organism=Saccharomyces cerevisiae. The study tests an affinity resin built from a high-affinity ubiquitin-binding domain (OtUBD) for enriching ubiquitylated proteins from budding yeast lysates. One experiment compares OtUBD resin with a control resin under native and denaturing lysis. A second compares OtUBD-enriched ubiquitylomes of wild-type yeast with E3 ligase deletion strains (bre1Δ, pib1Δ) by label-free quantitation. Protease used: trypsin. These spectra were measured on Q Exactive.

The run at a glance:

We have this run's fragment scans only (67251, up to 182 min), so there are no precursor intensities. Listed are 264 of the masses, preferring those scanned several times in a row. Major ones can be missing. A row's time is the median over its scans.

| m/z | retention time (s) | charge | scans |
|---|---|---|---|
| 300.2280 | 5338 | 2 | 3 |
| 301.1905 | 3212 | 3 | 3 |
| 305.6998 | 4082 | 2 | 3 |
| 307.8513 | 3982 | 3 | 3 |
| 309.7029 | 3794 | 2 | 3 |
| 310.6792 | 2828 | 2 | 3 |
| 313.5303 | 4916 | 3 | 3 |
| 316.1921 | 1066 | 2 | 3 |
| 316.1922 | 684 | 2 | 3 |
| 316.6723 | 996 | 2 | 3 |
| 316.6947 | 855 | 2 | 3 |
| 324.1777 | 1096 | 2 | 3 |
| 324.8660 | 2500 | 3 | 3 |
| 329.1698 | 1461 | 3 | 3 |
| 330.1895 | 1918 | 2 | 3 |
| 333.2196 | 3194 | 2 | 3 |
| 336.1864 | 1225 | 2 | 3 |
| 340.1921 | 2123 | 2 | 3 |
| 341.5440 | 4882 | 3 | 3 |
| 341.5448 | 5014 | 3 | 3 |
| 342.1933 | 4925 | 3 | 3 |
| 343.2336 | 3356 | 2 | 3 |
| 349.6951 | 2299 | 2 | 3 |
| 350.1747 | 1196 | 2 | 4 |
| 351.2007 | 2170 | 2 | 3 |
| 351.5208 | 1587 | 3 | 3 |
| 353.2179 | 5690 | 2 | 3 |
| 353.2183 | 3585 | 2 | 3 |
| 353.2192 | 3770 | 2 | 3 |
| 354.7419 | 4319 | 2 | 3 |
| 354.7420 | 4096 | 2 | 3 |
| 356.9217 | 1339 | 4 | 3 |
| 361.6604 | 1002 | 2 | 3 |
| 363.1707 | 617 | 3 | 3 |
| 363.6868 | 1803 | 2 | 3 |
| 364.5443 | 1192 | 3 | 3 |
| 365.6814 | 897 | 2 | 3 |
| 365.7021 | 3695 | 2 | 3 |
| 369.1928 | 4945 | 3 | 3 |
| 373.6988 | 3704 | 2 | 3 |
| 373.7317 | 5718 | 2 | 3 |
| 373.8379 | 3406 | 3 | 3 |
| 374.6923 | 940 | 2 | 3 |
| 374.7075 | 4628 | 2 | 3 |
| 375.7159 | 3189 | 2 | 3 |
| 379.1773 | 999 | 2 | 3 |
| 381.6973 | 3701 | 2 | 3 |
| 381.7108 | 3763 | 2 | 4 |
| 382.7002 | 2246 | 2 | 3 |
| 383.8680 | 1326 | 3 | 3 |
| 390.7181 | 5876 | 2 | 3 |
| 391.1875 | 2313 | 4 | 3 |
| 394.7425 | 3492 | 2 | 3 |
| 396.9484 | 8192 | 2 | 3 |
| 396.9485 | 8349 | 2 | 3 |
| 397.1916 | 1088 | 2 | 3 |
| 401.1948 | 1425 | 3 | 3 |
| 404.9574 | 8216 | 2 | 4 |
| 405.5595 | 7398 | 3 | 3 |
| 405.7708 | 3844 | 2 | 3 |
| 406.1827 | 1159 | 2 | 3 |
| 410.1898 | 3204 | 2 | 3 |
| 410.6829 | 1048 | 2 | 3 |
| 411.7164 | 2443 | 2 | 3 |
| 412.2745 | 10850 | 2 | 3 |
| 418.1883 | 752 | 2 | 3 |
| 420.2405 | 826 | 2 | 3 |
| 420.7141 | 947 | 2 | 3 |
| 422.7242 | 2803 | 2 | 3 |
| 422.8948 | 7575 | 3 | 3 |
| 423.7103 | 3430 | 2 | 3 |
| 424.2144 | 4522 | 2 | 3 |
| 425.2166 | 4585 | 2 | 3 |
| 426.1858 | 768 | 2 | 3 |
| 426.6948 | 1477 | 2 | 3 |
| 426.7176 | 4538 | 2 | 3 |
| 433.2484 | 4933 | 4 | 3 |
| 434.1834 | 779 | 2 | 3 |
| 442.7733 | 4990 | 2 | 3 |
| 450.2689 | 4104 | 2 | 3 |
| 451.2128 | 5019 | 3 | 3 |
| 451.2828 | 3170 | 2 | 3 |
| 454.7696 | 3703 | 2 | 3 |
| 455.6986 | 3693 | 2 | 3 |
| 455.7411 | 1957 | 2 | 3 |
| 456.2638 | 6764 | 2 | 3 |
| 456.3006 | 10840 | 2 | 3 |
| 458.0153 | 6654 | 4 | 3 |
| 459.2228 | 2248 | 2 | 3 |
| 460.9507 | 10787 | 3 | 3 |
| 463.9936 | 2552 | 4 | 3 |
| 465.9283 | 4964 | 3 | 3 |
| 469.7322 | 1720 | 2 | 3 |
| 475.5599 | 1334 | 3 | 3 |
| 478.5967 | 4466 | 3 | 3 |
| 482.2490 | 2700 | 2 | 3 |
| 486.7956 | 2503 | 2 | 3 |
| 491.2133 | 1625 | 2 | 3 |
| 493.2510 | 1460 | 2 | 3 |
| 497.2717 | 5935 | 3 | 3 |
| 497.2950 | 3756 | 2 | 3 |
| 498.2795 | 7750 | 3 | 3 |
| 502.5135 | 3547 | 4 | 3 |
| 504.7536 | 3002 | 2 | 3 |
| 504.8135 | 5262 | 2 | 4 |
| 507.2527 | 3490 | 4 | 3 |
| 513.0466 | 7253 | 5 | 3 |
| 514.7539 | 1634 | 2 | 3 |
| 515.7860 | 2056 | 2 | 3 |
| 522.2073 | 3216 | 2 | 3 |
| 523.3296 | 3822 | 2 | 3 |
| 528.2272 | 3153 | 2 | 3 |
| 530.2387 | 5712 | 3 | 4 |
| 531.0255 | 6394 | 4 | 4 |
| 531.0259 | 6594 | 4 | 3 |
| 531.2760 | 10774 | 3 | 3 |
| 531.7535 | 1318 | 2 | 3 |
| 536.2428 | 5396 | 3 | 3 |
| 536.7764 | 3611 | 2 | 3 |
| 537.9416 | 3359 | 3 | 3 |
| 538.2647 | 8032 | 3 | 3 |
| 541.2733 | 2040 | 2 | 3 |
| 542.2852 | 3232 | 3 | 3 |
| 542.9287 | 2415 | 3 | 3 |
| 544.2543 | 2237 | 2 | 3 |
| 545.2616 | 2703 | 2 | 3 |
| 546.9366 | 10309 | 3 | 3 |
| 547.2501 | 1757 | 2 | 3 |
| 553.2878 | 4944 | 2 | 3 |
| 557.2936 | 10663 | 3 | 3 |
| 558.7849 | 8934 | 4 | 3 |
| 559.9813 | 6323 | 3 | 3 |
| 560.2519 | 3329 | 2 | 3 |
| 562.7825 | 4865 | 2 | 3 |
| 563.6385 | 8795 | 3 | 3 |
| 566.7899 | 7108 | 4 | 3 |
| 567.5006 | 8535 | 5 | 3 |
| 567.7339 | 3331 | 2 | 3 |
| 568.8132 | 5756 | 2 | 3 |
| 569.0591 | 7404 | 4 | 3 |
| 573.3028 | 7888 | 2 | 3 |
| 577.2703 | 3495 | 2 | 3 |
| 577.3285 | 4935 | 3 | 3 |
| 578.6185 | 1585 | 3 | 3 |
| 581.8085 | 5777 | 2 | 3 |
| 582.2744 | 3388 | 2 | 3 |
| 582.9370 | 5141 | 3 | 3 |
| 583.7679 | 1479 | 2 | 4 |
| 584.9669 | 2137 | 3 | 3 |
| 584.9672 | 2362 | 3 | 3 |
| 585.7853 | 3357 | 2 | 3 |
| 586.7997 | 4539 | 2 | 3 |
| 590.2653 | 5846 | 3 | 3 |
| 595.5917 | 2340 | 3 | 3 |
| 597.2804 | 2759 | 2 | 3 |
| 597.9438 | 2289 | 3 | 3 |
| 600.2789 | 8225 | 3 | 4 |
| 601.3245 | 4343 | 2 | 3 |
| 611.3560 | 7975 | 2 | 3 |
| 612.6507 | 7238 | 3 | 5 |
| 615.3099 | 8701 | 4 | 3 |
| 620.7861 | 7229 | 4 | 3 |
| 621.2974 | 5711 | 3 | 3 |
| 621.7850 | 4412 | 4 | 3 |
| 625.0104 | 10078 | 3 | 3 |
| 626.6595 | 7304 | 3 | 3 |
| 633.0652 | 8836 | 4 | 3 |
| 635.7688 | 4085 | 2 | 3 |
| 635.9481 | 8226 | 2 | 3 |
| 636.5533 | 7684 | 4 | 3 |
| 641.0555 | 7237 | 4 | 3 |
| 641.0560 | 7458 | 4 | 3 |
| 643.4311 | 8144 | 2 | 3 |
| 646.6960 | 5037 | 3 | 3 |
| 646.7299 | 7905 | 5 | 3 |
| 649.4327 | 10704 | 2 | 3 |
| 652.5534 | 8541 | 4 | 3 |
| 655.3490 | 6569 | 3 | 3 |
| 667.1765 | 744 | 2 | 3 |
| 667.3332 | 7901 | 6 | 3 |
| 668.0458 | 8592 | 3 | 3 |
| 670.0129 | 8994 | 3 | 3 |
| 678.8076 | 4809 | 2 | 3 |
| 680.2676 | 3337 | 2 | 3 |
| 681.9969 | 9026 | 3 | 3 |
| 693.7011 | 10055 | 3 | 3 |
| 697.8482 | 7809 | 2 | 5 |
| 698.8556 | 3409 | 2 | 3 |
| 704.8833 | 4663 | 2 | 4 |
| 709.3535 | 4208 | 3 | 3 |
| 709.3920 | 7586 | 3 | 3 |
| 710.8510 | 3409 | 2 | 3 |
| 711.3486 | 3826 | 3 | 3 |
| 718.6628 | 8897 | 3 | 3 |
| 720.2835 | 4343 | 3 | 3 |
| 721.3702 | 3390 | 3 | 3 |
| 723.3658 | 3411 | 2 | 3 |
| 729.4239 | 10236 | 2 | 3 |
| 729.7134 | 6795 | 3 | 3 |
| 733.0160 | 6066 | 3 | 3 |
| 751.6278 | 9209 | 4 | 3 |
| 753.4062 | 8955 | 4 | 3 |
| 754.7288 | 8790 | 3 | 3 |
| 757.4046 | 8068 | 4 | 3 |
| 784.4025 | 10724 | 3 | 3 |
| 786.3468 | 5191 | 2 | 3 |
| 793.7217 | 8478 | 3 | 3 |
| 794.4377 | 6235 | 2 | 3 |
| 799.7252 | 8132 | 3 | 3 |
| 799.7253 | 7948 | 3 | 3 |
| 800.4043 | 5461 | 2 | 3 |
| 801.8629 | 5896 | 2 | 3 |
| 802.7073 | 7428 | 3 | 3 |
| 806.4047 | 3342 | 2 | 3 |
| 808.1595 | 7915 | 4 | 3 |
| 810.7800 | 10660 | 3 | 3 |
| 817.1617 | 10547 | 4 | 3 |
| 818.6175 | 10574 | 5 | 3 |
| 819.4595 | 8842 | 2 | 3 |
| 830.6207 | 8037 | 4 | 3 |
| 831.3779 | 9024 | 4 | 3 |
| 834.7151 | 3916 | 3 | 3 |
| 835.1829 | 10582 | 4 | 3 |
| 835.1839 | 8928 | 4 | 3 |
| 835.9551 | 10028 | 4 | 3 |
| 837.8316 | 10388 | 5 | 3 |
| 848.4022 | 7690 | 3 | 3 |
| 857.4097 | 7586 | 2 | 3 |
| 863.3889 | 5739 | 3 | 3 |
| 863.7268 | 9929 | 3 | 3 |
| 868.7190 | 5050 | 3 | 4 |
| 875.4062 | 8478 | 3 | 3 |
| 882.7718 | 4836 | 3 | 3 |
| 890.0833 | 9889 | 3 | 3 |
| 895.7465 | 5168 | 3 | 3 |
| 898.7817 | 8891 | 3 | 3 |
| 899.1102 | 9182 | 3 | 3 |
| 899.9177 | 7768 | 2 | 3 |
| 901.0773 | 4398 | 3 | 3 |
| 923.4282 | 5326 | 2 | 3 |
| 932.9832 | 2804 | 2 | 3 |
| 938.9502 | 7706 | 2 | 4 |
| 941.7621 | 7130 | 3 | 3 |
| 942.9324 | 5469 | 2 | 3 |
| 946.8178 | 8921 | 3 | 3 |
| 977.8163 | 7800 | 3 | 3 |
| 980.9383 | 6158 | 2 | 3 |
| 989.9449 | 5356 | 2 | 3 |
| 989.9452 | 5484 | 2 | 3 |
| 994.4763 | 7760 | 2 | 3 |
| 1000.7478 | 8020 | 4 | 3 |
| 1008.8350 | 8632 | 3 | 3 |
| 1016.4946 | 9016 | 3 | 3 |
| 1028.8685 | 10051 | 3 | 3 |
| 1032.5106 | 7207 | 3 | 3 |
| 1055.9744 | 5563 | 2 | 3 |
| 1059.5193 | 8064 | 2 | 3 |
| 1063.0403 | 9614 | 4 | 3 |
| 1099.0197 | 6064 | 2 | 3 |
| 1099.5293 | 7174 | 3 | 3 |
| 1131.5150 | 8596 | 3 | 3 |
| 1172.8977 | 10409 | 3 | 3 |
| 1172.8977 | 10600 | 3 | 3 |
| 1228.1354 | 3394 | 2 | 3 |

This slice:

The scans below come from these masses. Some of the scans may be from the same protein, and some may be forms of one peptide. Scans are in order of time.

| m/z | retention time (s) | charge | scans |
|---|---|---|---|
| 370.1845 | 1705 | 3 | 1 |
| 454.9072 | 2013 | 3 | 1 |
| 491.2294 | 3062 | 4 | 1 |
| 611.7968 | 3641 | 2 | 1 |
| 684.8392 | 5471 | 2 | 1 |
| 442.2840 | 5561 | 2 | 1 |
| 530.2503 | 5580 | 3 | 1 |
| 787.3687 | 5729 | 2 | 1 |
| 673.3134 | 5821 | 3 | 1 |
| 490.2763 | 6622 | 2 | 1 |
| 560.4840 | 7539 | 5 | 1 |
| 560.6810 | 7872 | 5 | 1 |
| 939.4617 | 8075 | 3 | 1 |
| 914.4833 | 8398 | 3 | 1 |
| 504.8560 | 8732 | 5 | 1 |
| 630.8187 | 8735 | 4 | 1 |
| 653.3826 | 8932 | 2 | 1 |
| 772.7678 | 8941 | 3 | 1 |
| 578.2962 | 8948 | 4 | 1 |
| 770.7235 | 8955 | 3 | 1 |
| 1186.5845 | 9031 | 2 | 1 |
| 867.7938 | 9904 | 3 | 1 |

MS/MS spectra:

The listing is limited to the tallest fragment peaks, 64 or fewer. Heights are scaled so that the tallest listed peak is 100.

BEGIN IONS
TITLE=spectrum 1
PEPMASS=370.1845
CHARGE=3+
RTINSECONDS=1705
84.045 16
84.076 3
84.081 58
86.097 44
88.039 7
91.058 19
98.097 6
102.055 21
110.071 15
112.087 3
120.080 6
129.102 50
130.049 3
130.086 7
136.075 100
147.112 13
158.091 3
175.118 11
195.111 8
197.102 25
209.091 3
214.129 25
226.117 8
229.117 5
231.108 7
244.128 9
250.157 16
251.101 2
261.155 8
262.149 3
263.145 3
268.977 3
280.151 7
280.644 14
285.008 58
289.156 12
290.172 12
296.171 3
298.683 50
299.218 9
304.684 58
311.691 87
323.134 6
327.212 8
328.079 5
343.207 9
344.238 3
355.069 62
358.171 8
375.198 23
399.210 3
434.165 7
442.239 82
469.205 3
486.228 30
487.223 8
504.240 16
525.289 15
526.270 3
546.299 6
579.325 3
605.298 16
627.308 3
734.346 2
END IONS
Possible sequences: {"GRIDYENNK": "secure"}
Fragment ions: 147.112 -> y(1) | 261.155 -> y(2) | 375.198 -> y(3) | 504.240 -> y(4) | 214.129 -> b(2) | 327.212 -> b(3) | 442.239 -> b(4) | 605.298 -> b(5) | 734.346 -> b(6) | 129.102 -> y(1)-H2O | 130.086 -> y(1)-NH3 | 244.128 -> y(2)-NH3 | 358.171 -> y(3)-NH3 | 486.228 -> y(4)-H2O | 197.102 -> b(2)-NH3 | 299.218 -> a(3) | 84.045 -> Imm-E-H2O | 84.081 -> Imm-K-NH3 | 86.097 -> Imm-L/I | 88.039 -> Imm-D | 102.055 -> Imm-E | 112.087 -> Imm-R-NH3 | 136.075 -> Imm-Y

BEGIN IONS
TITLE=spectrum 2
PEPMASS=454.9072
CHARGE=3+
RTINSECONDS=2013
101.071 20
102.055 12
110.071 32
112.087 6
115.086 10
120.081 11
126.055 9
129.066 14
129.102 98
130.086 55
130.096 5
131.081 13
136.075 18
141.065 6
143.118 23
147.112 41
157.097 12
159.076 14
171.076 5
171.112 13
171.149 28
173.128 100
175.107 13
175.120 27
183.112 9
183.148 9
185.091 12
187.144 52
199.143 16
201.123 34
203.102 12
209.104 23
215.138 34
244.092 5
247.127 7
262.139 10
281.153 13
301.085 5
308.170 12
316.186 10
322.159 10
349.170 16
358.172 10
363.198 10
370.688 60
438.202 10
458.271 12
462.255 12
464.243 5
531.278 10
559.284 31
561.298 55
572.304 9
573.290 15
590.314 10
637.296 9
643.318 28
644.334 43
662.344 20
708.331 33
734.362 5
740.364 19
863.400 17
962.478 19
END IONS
Possible sequences: {"TTVVVENTKEDK": "secure"}
Fragment ions: 147.112 -> y(1) | 262.139 -> y(2) | 734.362 -> y(6) | 863.400 -> y(7) | 962.478 -> y(8) | 531.278 -> y(9)++ | 203.102 -> b(2) | 129.102 -> y(1)-H2O | 130.086 -> y(1)-NH3 | 572.304 -> y(10)-NH3++ | 185.091 -> b(2)-H2O | 175.107 -> a(2) | 102.055 -> Imm-E

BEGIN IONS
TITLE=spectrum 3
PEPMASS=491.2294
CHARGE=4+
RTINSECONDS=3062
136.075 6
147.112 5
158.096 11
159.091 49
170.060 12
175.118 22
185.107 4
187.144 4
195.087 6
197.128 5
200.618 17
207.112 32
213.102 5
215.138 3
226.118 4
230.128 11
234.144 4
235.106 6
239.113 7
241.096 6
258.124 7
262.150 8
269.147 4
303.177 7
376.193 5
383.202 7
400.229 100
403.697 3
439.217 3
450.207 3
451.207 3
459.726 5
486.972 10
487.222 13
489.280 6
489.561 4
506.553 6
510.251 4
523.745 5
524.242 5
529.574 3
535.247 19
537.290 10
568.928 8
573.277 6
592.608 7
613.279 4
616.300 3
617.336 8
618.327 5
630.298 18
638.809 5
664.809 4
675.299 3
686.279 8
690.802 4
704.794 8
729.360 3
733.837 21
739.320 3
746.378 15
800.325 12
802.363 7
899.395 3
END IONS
Possible sequences: {"WATHGRPEQVNC[Methylthio]HPQR": "secure"}
Fragment ions: 175.118 -> y(1) | 303.177 -> y(2) | 400.229 -> y(3) | 200.618 -> y(3)++ | 537.290 -> y(4) | 269.147 -> y(4)++ | 686.279 -> y(5) | 800.325 -> y(6) | 899.395 -> y(7) | 733.837 -> y(12)++ | 489.561 -> y(12)+++ | 802.363 -> y(13)++ | 535.247 -> y(13)+++ | 568.928 -> y(14)+++ | 592.608 -> y(15)+++ | 258.124 -> b(2) | 638.809 -> b(11)++ | 383.202 -> y(3)-NH3 | 523.745 -> b(9)-NH3++ | 573.277 -> b(10)-NH3++ | 630.298 -> b(11)-NH3++ | 704.794 -> b(12)-NH3++ | 230.128 -> a(2) | 486.972 -> p-NH3++++ | 195.087 -> internal HG | 226.118 -> internal PQ | 239.113 -> internal TH | 159.091 -> Imm-W | 487.222 -> p-NH3++++ 13C | 524.242 -> b(9)-NH3++ 13C

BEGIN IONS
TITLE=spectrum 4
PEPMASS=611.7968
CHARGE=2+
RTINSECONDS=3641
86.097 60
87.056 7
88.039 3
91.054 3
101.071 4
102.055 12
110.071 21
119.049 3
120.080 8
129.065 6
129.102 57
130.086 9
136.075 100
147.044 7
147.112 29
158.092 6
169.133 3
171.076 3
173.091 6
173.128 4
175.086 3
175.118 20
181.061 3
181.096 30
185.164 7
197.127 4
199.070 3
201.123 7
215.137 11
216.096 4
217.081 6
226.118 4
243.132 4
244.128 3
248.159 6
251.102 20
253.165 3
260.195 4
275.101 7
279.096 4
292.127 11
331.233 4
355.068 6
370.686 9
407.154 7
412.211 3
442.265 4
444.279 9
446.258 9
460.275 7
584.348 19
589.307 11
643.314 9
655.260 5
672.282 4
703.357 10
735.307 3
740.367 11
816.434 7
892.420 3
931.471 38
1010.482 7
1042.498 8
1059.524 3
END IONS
Possible sequences: {"YQDLNEEAIK": "probable"}
Fragment ions: 147.112 -> y(1) | 260.195 -> y(2) | 331.233 -> y(3) | 460.275 -> y(4) | 589.307 -> y(5) | 703.357 -> y(6) | 816.434 -> y(7) | 931.471 -> y(8) | 1059.524 -> y(9) | 292.127 -> b(2) | 407.154 -> b(3) | 129.102 -> y(1)-H2O | 130.086 -> y(1)-NH3 | 442.265 -> y(4)-H2O | 1042.498 -> y(9)-NH3 | 275.101 -> b(2)-NH3 | 86.097 -> Imm-L/I | 87.056 -> Imm-N | 88.039 -> Imm-D | 101.071 -> Imm-Q | 102.055 -> Imm-E | 136.075 -> Imm-Y

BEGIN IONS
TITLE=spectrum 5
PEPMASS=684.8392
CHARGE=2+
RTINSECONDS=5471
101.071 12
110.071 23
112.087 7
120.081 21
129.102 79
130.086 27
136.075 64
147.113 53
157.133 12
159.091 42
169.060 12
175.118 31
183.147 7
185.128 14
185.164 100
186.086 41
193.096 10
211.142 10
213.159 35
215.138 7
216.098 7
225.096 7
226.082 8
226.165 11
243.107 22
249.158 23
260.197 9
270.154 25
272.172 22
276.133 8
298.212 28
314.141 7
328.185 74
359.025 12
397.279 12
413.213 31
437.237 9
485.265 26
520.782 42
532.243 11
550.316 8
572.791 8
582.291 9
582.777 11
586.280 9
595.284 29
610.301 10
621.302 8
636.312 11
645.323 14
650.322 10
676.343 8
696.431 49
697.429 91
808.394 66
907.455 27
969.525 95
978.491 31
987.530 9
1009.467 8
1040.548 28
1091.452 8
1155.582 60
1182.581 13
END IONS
Possible sequences: {"GQGFAVYINNER as its M+1 isotope": "secure"}
Fragment ions: 175.118 -> y(1) | 532.243 -> y(4) | 645.323 -> y(5) | 808.394 -> y(6) | 907.455 -> y(7) | 978.491 -> y(8) | 1182.581 -> y(10) | 186.086 -> b(2) | 243.107 -> b(3) | 169.060 -> b(2)-NH3 | 225.096 -> b(3)-H2O | 226.082 -> b(3)-NH3 | 276.133 -> internal GFA | 101.071 -> Imm-Q | 112.087 -> Imm-R-NH3 | 120.081 -> Imm-F | 136.075 -> Imm-Y

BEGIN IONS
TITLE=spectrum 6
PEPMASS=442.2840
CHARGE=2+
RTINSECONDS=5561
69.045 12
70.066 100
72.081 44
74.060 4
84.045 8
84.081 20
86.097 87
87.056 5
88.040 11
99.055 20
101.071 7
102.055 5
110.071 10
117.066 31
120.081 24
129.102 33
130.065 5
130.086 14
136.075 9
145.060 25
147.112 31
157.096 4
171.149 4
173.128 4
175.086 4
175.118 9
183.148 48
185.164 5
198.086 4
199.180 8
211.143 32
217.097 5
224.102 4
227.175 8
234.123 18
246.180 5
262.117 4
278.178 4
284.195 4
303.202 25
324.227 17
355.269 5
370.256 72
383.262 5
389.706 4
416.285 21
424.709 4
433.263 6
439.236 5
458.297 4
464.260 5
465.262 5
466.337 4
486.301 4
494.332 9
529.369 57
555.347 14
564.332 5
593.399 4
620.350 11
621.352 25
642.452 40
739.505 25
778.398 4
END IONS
Possible sequences: {"GSPLLIGVK": "secure"}
Fragment ions: 147.112 -> y(1) | 246.180 -> y(2) | 303.202 -> y(3) | 416.285 -> y(4) | 529.369 -> y(5) | 642.452 -> y(6) | 739.505 -> y(7) | 370.256 -> y(7)++ | 145.060 -> b(2) | 129.102 -> y(1)-H2O | 130.086 -> y(1)-NH3 | 224.102 -> b(3)-H2O | 117.066 -> a(2) | 157.096 -> internal GV | 183.148 -> internal PL-CO | 199.180 -> internal LL-CO | 211.143 -> internal PL | 227.175 -> internal LL | 284.195 -> internal LIG | 324.227 -> internal PLL | 383.262 -> internal LIGV | 494.332 -> internal PLLIG | 593.399 -> internal PLLIGV | 70.066 -> Imm-P | 72.081 -> Imm-V | 84.081 -> Imm-K-NH3 | 86.097 -> Imm-L/I

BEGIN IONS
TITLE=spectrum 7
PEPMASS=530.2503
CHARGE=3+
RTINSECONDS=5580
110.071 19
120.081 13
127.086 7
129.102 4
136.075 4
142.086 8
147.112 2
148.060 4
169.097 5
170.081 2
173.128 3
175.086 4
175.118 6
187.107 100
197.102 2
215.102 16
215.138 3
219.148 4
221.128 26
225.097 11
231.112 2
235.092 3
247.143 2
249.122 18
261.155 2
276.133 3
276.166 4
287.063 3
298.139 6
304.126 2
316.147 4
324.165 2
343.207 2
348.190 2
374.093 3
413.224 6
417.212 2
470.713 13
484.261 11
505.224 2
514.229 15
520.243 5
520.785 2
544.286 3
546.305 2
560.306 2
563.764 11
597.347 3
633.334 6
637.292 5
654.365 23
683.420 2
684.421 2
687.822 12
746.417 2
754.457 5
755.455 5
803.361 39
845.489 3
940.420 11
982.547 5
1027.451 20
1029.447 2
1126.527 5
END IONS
Possible sequences: {"DVTFVSHC[Methylthio]GIAHTR": "secure"}
Fragment ions: 175.118 -> y(1) | 276.166 -> y(2) | 413.224 -> y(3) | 484.261 -> y(4) | 597.347 -> y(5) | 654.365 -> y(6) | 803.361 -> y(7) | 940.420 -> y(8) | 470.713 -> y(8)++ | 1027.451 -> y(9) | 514.229 -> y(9)++ | 1126.527 -> y(10) | 563.764 -> y(10)++ | 637.292 -> y(11)++ | 687.822 -> y(12)++ | 215.102 -> b(2) | 316.147 -> b(3) | 505.224 -> y(9)-H2O++ | 298.139 -> b(3)-H2O | 187.107 -> a(2) | 197.102 -> internal SH-CO | 219.148 -> internal FV-CO | 221.128 -> internal TF-CO | 225.097 -> internal SH | 231.112 -> internal TF-H2O | 247.143 -> internal FV | 249.122 -> internal TF | 287.063 -> internal HC[Methylthio] | 324.165 -> internal VSH | 348.190 -> internal VTF | 374.093 -> internal SHC[Methylthio] | 110.071 -> Imm-H | 120.081 -> Imm-F

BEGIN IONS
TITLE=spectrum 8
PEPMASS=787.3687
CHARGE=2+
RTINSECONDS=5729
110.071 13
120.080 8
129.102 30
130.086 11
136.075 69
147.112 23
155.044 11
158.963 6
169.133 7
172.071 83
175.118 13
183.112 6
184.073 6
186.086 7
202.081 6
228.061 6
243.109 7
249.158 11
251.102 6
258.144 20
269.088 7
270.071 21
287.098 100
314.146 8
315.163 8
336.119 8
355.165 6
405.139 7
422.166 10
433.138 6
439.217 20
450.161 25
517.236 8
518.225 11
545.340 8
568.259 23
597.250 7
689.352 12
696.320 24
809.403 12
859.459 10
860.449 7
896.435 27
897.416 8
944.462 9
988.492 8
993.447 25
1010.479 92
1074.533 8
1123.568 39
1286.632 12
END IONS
Possible sequences: {"NGDYINSLQEYEK as its M+1 isotope": "probable"}
Fragment ions: 147.112 -> y(1) | 439.217 -> y(3) | 568.259 -> y(4) | 696.320 -> y(5) | 809.403 -> y(6) | 896.435 -> y(7) | 1010.479 -> y(8) | 1123.568 -> y(9) | 1286.632 -> y(10) | 172.071 -> b(2) | 287.098 -> b(3) | 450.161 -> b(4) | 129.102 -> y(1)-H2O | 130.086 -> y(1)-NH3 | 258.144 -> y(2)-H2O | 993.447 -> y(8)-NH3 | 155.044 -> b(2)-NH3 | 269.088 -> b(3)-H2O | 270.071 -> b(3)-NH3 | 433.138 -> b(4)-NH3 | 422.166 -> a(4) | 184.073 -> internal NS-H2O | 202.081 -> internal NS | 315.163 -> internal INS | 336.119 -> internal GDY | 136.075 -> Imm-Y

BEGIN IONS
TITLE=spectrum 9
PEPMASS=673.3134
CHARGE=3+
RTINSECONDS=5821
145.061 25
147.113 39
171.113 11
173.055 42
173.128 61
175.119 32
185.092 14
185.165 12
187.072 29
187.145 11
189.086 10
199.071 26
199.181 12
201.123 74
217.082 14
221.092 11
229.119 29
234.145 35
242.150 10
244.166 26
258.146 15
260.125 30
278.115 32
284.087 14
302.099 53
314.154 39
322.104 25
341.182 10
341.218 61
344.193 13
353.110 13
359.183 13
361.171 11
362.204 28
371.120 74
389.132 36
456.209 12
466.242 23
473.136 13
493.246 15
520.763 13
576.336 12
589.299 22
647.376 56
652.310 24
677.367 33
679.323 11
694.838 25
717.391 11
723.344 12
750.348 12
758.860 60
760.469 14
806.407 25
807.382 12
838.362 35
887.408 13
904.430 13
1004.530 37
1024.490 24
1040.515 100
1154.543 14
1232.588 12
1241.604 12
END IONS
Possible sequences: {"DGESIGAFSNPHEALMQSK": "secure"}
Fragment ions: 147.113 -> y(1) | 234.145 -> y(2) | 362.204 -> y(3) | 493.246 -> y(4) | 677.367 -> y(6) | 806.407 -> y(7) | 1040.515 -> y(9) | 520.763 -> y(9)++ | 1241.604 -> y(11) | 694.838 -> y(12)++ | 758.860 -> y(14)++ | 173.055 -> b(2) | 302.099 -> b(3) | 389.132 -> b(4) | 344.193 -> y(3)-H2O | 589.299 -> y(5)-NH3 | 750.348 -> y(14)-NH3++ | 284.087 -> b(3)-H2O | 371.120 -> b(4)-H2O | 145.061 -> a(2) | 171.113 -> internal IG | 173.128 -> internal SI-CO | 187.072 -> internal GE | 189.086 -> internal ES-CO | 199.071 -> internal ES-H2O | 201.123 -> internal SI | 217.082 -> internal ES | 242.150 -> internal IGA | 258.146 -> internal SIG | 679.323 -> internal PHEALM

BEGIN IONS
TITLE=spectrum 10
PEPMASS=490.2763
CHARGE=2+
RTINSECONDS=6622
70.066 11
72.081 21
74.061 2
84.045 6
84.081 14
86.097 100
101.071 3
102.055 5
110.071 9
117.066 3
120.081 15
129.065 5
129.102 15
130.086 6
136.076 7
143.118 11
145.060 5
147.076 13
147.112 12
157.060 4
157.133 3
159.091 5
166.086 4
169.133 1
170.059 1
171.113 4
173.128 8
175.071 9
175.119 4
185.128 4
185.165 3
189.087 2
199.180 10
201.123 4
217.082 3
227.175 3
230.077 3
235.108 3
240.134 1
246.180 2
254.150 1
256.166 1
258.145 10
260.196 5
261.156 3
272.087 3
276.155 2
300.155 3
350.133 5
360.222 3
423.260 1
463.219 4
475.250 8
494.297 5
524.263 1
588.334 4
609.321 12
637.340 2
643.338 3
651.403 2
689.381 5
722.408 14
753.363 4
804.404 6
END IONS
Possible sequences: {"SGLLDAYIK": "secure"}
Fragment ions: 147.112 -> y(1) | 260.196 -> y(2) | 423.260 -> y(3) | 494.297 -> y(4) | 609.321 -> y(5) | 722.408 -> y(6) | 145.060 -> b(2) | 258.145 -> b(3) | 129.102 -> y(1)-H2O | 130.086 -> y(1)-NH3 | 240.134 -> b(3)-H2O | 117.066 -> a(2) | 143.118 -> internal GL-CO | 171.113 -> internal GL | 199.180 -> internal LL-CO | 227.175 -> internal LL | 235.108 -> internal AY | 300.155 -> internal LDA | 350.133 -> internal DAY | 463.219 -> internal LDAY | 84.081 -> Imm-K-NH3 | 86.097 -> Imm-L/I | 136.076 -> Imm-Y

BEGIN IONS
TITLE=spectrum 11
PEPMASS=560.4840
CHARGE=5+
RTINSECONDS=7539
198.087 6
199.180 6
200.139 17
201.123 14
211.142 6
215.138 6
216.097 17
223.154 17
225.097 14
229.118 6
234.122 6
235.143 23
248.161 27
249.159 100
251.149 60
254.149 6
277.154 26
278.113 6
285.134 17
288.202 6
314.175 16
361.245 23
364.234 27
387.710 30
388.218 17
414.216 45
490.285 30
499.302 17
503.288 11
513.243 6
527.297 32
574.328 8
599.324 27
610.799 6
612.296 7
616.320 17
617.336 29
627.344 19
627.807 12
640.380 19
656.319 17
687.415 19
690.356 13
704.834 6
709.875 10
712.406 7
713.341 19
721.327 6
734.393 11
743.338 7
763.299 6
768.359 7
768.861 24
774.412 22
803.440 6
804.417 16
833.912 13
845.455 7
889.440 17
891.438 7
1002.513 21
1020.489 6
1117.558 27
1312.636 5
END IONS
Possible sequences: {"LYLHLYNTNLQNGHDLDFHELTK": "secure"}
Fragment ions: 248.161 -> y(2) | 361.245 -> y(3) | 490.285 -> y(4) | 627.344 -> y(5) | 314.175 -> y(5)++ | 774.412 -> y(6) | 387.710 -> y(6)++ | 889.440 -> y(7) | 1117.558 -> y(9) | 627.807 -> y(10)++ | 656.319 -> y(11)++ | 713.341 -> y(12)++ | 833.912 -> y(14)++ | 277.154 -> b(2) | 527.297 -> b(4) | 640.380 -> b(5) | 803.440 -> b(6) | 768.359 -> y(13)-H2O++ | 768.861 -> y(13)-NH3++ | 249.159 -> a(2) | 499.302 -> a(4) | 198.087 -> internal NT-H2O | 201.123 -> internal DL-CO | 215.138 -> internal LT | 216.097 -> internal NT | 223.154 -> internal LH-CO | 229.118 -> internal DL | 251.149 -> internal LH | 278.113 -> internal YN | 285.134 -> internal FH | 364.234 -> internal LHL | 414.216 -> internal YLH | 513.243 -> internal LDFH

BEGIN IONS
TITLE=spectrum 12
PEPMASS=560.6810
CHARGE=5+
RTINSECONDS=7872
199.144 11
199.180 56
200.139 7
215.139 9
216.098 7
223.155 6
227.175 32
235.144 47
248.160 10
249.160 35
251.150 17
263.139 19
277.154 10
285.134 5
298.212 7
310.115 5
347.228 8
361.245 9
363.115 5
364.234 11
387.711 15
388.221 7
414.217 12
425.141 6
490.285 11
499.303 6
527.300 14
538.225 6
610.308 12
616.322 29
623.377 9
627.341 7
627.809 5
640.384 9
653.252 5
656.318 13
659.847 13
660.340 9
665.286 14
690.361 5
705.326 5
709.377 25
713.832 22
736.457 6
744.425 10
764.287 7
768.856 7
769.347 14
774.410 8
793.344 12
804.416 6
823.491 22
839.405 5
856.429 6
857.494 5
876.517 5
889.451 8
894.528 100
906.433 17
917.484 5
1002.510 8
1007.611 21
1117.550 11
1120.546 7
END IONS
Compared with scan 11, this peptide measures about 0.99 Da heavier. Shared peaks include that scan's y(3), y(4), y(5), y(6), y(6)++, y(9), y(10)++ and y(11)++. Moved by the same mass, divided by the ion's charge: that scan's y(12)++ to 713.832.
Possible sequences: {"LYLHLYNTNLQN[Deamidated]GHDLDFHELTK": "secure"}
Fragment ions: 248.160 -> y(2) | 361.245 -> y(3) | 490.285 -> y(4) | 627.341 -> y(5) | 774.410 -> y(6) | 387.711 -> y(6)++ | 1002.510 -> y(8) | 1117.550 -> y(9) | 627.809 -> y(10)++ | 656.318 -> y(11)++ | 713.832 -> y(12)++ | 277.154 -> b(2) | 527.300 -> b(4) | 640.384 -> b(5) | 917.484 -> b(7) | 705.326 -> y(12)-NH3++ | 768.856 -> y(13)-H2O++ | 769.347 -> y(13)-NH3++ | 249.160 -> a(2) | 499.303 -> a(4) | 310.115 -> internal N[Deamidated]GH | 364.234 -> internal LHL | 425.141 -> internal N[Deamidated]GHD

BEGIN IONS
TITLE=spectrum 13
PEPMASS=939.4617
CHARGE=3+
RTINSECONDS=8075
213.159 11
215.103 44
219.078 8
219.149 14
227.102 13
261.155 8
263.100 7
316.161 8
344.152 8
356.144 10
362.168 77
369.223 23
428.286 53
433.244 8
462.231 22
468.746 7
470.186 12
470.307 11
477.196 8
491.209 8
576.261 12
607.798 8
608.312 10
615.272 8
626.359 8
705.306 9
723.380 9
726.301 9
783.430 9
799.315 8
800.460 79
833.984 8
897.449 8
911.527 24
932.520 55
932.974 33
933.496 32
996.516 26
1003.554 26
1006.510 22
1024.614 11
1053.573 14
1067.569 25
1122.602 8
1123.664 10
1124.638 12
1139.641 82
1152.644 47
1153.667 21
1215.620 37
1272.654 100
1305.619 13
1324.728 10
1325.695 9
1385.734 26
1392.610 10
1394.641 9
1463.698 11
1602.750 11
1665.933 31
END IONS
Possible sequences: {"VDFVDVEFPEENAGQPEIPLKSNNK as its M+1 isotope": "probable"}
Fragment ions: 261.155 -> y(2) | 462.231 -> y(4) | 800.460 -> y(7) | 1139.641 -> y(10) | 1324.728 -> y(12) | 932.974 -> y(17)++ | 1006.510 -> y(18)++ | 215.103 -> b(2) | 362.168 -> b(3) | 576.261 -> b(5) | 783.430 -> y(7)-NH3 | 1122.602 -> y(10)-NH3 | 356.144 -> internal PEE | 470.186 -> internal PEEN | 477.196 -> internal DFVD

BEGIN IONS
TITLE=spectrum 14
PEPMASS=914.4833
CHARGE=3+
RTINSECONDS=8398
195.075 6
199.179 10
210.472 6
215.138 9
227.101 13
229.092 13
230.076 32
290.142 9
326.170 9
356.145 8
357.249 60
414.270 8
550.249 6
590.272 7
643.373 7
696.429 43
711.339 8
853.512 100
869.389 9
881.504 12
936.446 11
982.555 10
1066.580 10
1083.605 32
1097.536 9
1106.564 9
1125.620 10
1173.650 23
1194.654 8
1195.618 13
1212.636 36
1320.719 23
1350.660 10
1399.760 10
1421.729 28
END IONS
Possible sequences: {"KLKVDFVDVEFPEENAGQPEIPLK": "probable"}
Fragment ions: 357.249 -> y(3) | 696.429 -> y(6) | 881.504 -> y(8) | 1066.580 -> y(10) | 1195.618 -> y(11) | 1421.729 -> y(13) | 1173.650 -> b(10) | 1320.719 -> b(11) | 1399.760 -> b(12)-H2O | 356.145 -> internal PEE

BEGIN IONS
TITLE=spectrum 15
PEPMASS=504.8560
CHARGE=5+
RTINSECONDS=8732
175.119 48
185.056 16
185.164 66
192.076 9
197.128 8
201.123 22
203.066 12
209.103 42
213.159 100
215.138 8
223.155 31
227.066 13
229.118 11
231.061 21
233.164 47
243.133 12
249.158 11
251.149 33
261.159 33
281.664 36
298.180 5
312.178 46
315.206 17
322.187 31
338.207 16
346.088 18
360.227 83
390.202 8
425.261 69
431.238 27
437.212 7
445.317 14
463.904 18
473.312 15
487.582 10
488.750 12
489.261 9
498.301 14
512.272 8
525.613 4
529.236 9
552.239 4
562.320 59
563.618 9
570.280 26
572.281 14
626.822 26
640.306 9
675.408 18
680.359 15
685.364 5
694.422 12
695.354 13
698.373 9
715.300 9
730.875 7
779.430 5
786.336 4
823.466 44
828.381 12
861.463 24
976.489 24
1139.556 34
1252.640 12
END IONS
Possible sequences: {"VLFLEDDDLAHIYDGELHIHR": "secure"}
Fragment ions: 175.119 -> y(1) | 312.178 -> y(2) | 425.261 -> y(3) | 562.320 -> y(4) | 281.664 -> y(4)++ | 675.408 -> y(5) | 338.207 -> y(5)++ | 861.463 -> y(7) | 431.238 -> y(7)++ | 976.489 -> y(8) | 488.750 -> y(8)++ | 1139.556 -> y(9) | 570.280 -> y(9)++ | 1252.640 -> y(10) | 626.822 -> y(10)++ | 695.354 -> y(11)++ | 463.904 -> y(11)+++ | 730.875 -> y(12)++ | 487.582 -> y(12)+++ | 563.618 -> y(14)+++ | 640.306 -> y(16)+++ | 213.159 -> b(2) | 360.227 -> b(3) | 473.312 -> b(4) | 185.164 -> a(2) | 445.317 -> a(4) | 201.123 -> internal DL-CO | 203.066 -> internal DD-CO | 209.103 -> internal AH | 215.138 -> internal LE-CO | 223.155 -> internal HI-CO | 229.118 -> internal DL | 231.061 -> internal DD | 233.164 -> internal LF-CO | 243.133 -> internal LE | 251.149 -> internal HI | 261.159 -> internal LF | 322.187 -> internal LAH | 346.088 -> internal DDD | 390.202 -> internal FLE | 437.212 -> internal DLAH | 529.236 -> internal HIYD

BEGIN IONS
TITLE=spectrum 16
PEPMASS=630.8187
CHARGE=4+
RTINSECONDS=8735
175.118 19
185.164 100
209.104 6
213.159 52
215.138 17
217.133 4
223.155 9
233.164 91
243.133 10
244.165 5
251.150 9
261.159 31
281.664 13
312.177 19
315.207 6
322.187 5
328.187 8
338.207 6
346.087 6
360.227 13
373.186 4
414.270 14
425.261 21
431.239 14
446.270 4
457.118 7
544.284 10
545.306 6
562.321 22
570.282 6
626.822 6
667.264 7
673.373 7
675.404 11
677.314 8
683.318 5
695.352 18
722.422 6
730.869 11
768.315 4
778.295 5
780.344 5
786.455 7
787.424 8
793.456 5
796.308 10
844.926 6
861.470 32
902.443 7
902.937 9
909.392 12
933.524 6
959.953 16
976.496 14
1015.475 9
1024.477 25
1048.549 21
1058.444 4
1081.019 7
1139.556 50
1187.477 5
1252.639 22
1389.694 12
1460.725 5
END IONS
Same neutral mass as scan 15, in a different charge state and at about the same time. Shared peaks include scan 15's y(7)++, y(8), y(9), y(9)++, y(10), y(10)++, y(11)++ and y(12)++.
Possible sequences: {"VLFLEDDDLAHIYDGELHIHR": "secure"}
Fragment ions: 175.118 -> y(1) | 312.177 -> y(2) | 425.261 -> y(3) | 562.321 -> y(4) | 281.664 -> y(4)++ | 675.404 -> y(5) | 338.207 -> y(5)++ | 861.470 -> y(7) | 431.239 -> y(7)++ | 976.496 -> y(8) | 1139.556 -> y(9) | 570.282 -> y(9)++ | 1252.639 -> y(10) | 626.822 -> y(10)++ | 1389.694 -> y(11) | 695.352 -> y(11)++ | 1460.725 -> y(12) | 730.869 -> y(12)++ | 844.926 -> y(14)++ | 902.443 -> y(15)++ | 959.953 -> y(16)++ | 1024.477 -> y(17)++ | 683.318 -> y(17)+++ | 1081.019 -> y(18)++ | 213.159 -> b(2) | 360.227 -> b(3) | 1015.475 -> y(17)-H2O++ | 185.164 -> a(2) | 209.104 -> internal AH | 215.138 -> internal LE-CO | 223.155 -> internal HI-CO | 233.164 -> internal LF-CO | 243.133 -> internal LE | 251.150 -> internal HI | 261.159 -> internal LF | 322.187 -> internal LAH | 346.087 -> internal DDD | 902.937 -> y(15)++ 13C

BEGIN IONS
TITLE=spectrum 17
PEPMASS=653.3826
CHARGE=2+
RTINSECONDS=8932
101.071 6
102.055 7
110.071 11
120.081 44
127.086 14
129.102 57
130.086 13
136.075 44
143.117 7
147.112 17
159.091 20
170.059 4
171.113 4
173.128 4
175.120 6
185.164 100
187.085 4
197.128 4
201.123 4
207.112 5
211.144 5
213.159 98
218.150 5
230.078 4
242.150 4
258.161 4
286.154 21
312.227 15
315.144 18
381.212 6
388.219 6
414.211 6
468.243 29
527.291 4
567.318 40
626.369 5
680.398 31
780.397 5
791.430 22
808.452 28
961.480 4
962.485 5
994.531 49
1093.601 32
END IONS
Possible sequences: {"LVVWQLVSYAK": "secure"}
Fragment ions: 147.112 -> y(1) | 218.150 -> y(2) | 381.212 -> y(3) | 468.243 -> y(4) | 567.318 -> y(5) | 680.398 -> y(6) | 808.452 -> y(7) | 994.531 -> y(8) | 1093.601 -> y(9) | 213.159 -> b(2) | 312.227 -> b(3) | 626.369 -> b(5) | 129.102 -> y(1)-H2O | 130.086 -> y(1)-NH3 | 201.123 -> y(2)-NH3 | 791.430 -> y(7)-NH3 | 185.164 -> a(2) | 242.150 -> internal QL | 258.161 -> internal VW-CO | 286.154 -> internal VW | 315.144 -> internal WQ | 414.211 -> internal VWQ | 101.071 -> Imm-Q | 136.075 -> Imm-Y | 159.091 -> Imm-W

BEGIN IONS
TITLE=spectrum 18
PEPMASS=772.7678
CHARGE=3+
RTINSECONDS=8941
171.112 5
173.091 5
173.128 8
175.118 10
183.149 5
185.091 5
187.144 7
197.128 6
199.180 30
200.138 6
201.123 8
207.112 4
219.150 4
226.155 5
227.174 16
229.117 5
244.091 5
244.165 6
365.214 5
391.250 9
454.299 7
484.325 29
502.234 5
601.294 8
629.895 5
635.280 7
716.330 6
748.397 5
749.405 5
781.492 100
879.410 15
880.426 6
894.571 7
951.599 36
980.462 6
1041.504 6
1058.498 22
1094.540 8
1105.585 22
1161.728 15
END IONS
Possible sequences: {"KPSTSLEEEGPPIGLPSIPVLR": "probable"}
Fragment ions: 175.118 -> y(1) | 484.325 -> y(4) | 781.492 -> y(7) | 391.250 -> y(7)++ | 894.571 -> y(8) | 951.599 -> y(9) | 1161.728 -> y(11) | 629.895 -> y(12)++ | 226.155 -> b(2) | 1058.498 -> b(10) | 171.112 -> internal IG | 173.128 -> internal SL-CO | 185.091 -> internal PS | 197.128 -> internal PV | 201.123 -> internal SL

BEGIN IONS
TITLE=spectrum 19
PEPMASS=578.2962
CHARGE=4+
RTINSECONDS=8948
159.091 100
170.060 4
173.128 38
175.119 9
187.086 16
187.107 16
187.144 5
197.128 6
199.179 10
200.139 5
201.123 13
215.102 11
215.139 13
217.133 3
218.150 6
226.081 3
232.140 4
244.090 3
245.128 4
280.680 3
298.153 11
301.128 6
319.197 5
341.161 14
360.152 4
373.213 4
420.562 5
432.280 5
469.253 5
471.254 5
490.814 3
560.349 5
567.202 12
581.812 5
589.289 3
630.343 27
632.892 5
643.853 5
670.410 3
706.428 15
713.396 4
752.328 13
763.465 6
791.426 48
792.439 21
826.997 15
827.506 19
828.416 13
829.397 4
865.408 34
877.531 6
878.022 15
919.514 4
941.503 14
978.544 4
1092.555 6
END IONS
Possible sequences: {"KMYEEALWPGWKPFDITAK": "secure"}
Fragment ions: 218.150 -> y(2) | 319.197 -> y(3) | 432.280 -> y(4) | 791.426 -> y(7) | 919.514 -> y(8) | 581.812 -> y(10)++ | 630.343 -> y(11)++ | 420.562 -> y(11)+++ | 752.328 -> b(6) | 865.408 -> b(7) | 200.139 -> y(2)-H2O | 201.123 -> y(2)-NH3 | 187.144 -> internal IT-CO | 197.128 -> internal IT-H2O | 215.139 -> internal IT | 217.133 -> internal PF-CO | 245.128 -> internal PF | 341.161 -> internal WPG | 360.152 -> internal PFD | 469.253 -> internal PGWK | 159.091 -> Imm-W

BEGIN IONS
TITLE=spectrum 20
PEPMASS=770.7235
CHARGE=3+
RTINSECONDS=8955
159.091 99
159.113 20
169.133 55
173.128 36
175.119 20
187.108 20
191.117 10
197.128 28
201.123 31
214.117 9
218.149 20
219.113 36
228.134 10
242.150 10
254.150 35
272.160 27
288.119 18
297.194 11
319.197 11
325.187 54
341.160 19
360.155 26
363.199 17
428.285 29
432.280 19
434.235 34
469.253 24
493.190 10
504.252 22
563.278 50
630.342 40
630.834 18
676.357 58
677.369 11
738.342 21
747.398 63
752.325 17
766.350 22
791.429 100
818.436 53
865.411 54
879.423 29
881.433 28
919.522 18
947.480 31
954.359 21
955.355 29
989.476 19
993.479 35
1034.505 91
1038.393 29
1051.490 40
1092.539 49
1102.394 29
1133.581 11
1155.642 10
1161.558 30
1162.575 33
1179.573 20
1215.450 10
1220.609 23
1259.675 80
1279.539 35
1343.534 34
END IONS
Same neutral mass as scan 19, at another charge and at about the same time. Shared peaks include scan 19's b(6), b(7), y(2), y(3), y(4), y(7), y(8) and y(11)++.
Possible sequences: {"KMYEEALWPGWKPFDITAK": "probable"}
Fragment ions: 218.149 -> y(2) | 319.197 -> y(3) | 432.280 -> y(4) | 791.429 -> y(7) | 919.522 -> y(8) | 1259.675 -> y(11) | 630.342 -> y(11)++ | 752.325 -> b(6) | 865.411 -> b(7) | 1051.490 -> b(8) | 201.123 -> y(2)-NH3 | 341.160 -> internal WPG | 360.155 -> internal PFD | 469.253 -> internal PGWK | 493.190 -> internal YEEA | 159.091 -> Imm-W

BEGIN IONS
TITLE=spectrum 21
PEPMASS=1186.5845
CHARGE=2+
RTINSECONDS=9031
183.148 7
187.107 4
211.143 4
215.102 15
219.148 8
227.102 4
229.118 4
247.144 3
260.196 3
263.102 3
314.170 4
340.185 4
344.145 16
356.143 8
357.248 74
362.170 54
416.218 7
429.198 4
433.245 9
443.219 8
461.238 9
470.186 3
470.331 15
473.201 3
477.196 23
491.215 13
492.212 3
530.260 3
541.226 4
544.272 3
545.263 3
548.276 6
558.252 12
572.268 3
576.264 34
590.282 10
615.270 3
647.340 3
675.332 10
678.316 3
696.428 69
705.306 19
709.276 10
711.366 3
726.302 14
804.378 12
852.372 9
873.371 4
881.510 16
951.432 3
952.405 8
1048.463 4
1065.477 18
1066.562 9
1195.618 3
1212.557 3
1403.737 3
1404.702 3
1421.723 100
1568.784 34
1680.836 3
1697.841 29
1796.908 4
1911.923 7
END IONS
Relative to scan 14, the neutral mass is about 369.27 Da lighter. Shared peaks include scan 14's y(3), y(6), y(8), y(11) and y(13). Shifted by that mass: scan 14's b(10) to 804.378 (b(7) here), b(11) to 951.432 (b(8) here).
Possible sequences: {"VDFVDVEFPEENAGQPEIPLK": "secure"}
Fragment ions: 260.196 -> y(2) | 357.248 -> y(3) | 470.331 -> y(4) | 696.428 -> y(6) | 881.510 -> y(8) | 1195.618 -> y(11) | 1421.723 -> y(13) | 711.366 -> y(13)++ | 1568.784 -> y(14) | 1697.841 -> y(15) | 1796.908 -> y(16) | 1911.923 -> y(17) | 215.102 -> b(2) | 362.170 -> b(3) | 461.238 -> b(4) | 576.264 -> b(5) | 675.332 -> b(6) | 804.378 -> b(7) | 951.432 -> b(8) | 1404.702 -> y(13)-NH3 | 558.252 -> b(5)-H2O | 187.107 -> a(2) | 433.245 -> a(4) | 647.340 -> a(6) | 183.148 -> internal IP-CO | 211.143 -> internal IP | 219.148 -> internal FV-CO | 227.102 -> internal PE | 229.118 -> internal VE | 247.144 -> internal FV | 263.102 -> internal DF | 314.170 -> internal VDV | 340.185 -> internal PEI | 344.145 -> internal DVE | 356.143 -> internal PEE | 470.186 -> internal PEEN | 477.196 -> internal DFVD | 491.215 -> internal DVEF | 541.226 -> internal PEENA

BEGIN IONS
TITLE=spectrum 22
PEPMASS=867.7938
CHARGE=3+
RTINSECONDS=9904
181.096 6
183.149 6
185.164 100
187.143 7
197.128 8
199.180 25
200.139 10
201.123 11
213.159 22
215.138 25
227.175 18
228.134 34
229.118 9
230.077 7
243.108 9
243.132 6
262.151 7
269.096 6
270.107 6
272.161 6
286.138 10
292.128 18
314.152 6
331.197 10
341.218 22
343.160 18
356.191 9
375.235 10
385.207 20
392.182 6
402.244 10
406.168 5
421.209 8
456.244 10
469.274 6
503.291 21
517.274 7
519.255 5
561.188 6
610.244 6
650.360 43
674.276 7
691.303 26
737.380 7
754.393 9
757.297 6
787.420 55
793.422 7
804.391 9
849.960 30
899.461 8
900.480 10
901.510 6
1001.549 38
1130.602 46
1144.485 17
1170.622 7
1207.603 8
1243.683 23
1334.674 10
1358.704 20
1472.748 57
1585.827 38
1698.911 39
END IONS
Possible sequences: {"VIGDYQNILINDIETLHFQLSR": "secure"}
Fragment ions: 262.151 -> y(2) | 375.235 -> y(3) | 503.291 -> y(4) | 650.360 -> y(5) | 787.420 -> y(6) | 1001.549 -> y(8) | 1130.602 -> y(9) | 1472.748 -> y(12) | 1585.827 -> y(13) | 793.422 -> y(13)++ | 1698.911 -> y(14) | 849.960 -> y(14)++ | 213.159 -> b(2) | 385.207 -> b(4) | 1243.683 -> b(11) | 1358.704 -> b(12) | 1170.622 -> b(20)++ | 185.164 -> a(2) | 187.143 -> internal TL-CO | 197.128 -> internal TL-H2O | 199.180 -> internal IL-CO | 200.139 -> internal NI-CO | 201.123 -> internal LS | 215.138 -> internal TL | 227.175 -> internal IL | 228.134 -> internal NI | 229.118 -> internal DI | 230.077 -> internal ND | 243.108 -> internal QN | 243.132 -> internal IE | 286.138 -> internal IGD | 292.128 -> internal YQ | 341.218 -> internal NIL | 343.160 -> internal IND | 356.191 -> internal QNI | 406.168 -> internal YQN | 456.244 -> internal LIND | 469.274 -> internal QNIL | 519.255 -> internal YQNI

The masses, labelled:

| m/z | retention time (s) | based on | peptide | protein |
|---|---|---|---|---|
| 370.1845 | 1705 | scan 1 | GRIDYENNK | GFA1 |
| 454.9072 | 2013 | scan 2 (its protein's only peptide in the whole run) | TTVVVENTKEDK | TFC3 (rests on one peptide) |
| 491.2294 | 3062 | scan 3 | WATHGRPEQVNC[Methylthio]HPQR | GFA1 |
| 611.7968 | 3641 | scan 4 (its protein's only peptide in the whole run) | YQDLNEEAIK | PRP6 (rests on one peptide) |
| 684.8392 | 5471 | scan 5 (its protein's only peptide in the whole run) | GQGFAVYINNER as its M+1 isotope | BUD8 (rests on one peptide) |
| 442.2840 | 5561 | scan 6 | GSPLLIGVK | GFA1 |
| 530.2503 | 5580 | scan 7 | DVTFVSHC[Methylthio]GIAHTR | GFA1 |
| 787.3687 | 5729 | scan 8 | NGDYINSLQEYEK as its M+1 isotope | SWA2 |
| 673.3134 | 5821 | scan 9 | DGESIGAFSNPHEALMQSK | GYL1 |
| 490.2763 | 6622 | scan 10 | SGLLDAYIK | GYL1 |
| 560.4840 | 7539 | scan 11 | LYLHLYNTNLQNGHDLDFHELTK | GFA1 |
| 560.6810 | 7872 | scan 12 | LYLHLYNTNLQN[Deamidated]GHDLDFHELTK | GFA1 |
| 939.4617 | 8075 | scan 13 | VDFVDVEFPEENAGQPEIPLKSNNK as its M+1 isotope | GFA1 |
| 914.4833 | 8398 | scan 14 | KLKVDFVDVEFPEENAGQPEIPLK | GFA1 |
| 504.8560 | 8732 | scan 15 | VLFLEDDDLAHIYDGELHIHR | GFA1 |
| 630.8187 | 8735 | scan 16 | VLFLEDDDLAHIYDGELHIHR | GFA1 |
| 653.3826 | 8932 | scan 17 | LVVWQLVSYAK | GYL1 |
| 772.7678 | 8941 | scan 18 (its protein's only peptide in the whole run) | KPSTSLEEEGPPIGLPSIPVLR | BUD8 (rests on one peptide) |
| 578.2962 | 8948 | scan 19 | KMYEEALWPGWKPFDITAK | YHB1 |
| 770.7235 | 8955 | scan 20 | KMYEEALWPGWKPFDITAK | YHB1 |
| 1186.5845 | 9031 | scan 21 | VDFVDVEFPEENAGQPEIPLK | GFA1 |
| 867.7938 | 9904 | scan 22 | VIGDYQNILINDIETLHFQLSR | GYL1 |

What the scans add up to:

- Scans 1, 3, 6, 7, 11, 12, 13, 14, 15, 16 and 21: 9 peptides of Glutamine--fructose-6-phosphate aminotransferase [isomerizing] (GFA1, P14742). These scans cover residues 74-103, 147-169, 198-206, 210-237, 304-324 and 373-381 of its 717 residues.
- Scans 5 and 18: 2 peptides of Bud site selection protein 8 (BUD8, P41698). These scans cover residues 65-76 and 356-377 of its 603 residues.
- Scans 9, 10, 17 and 22: 4 peptides of Probable GTPase-activating protein GYL1 (GYL1, Q04322). These scans cover residues 70-88, 275-296, 304-314 and 510-518 of its 720 residues.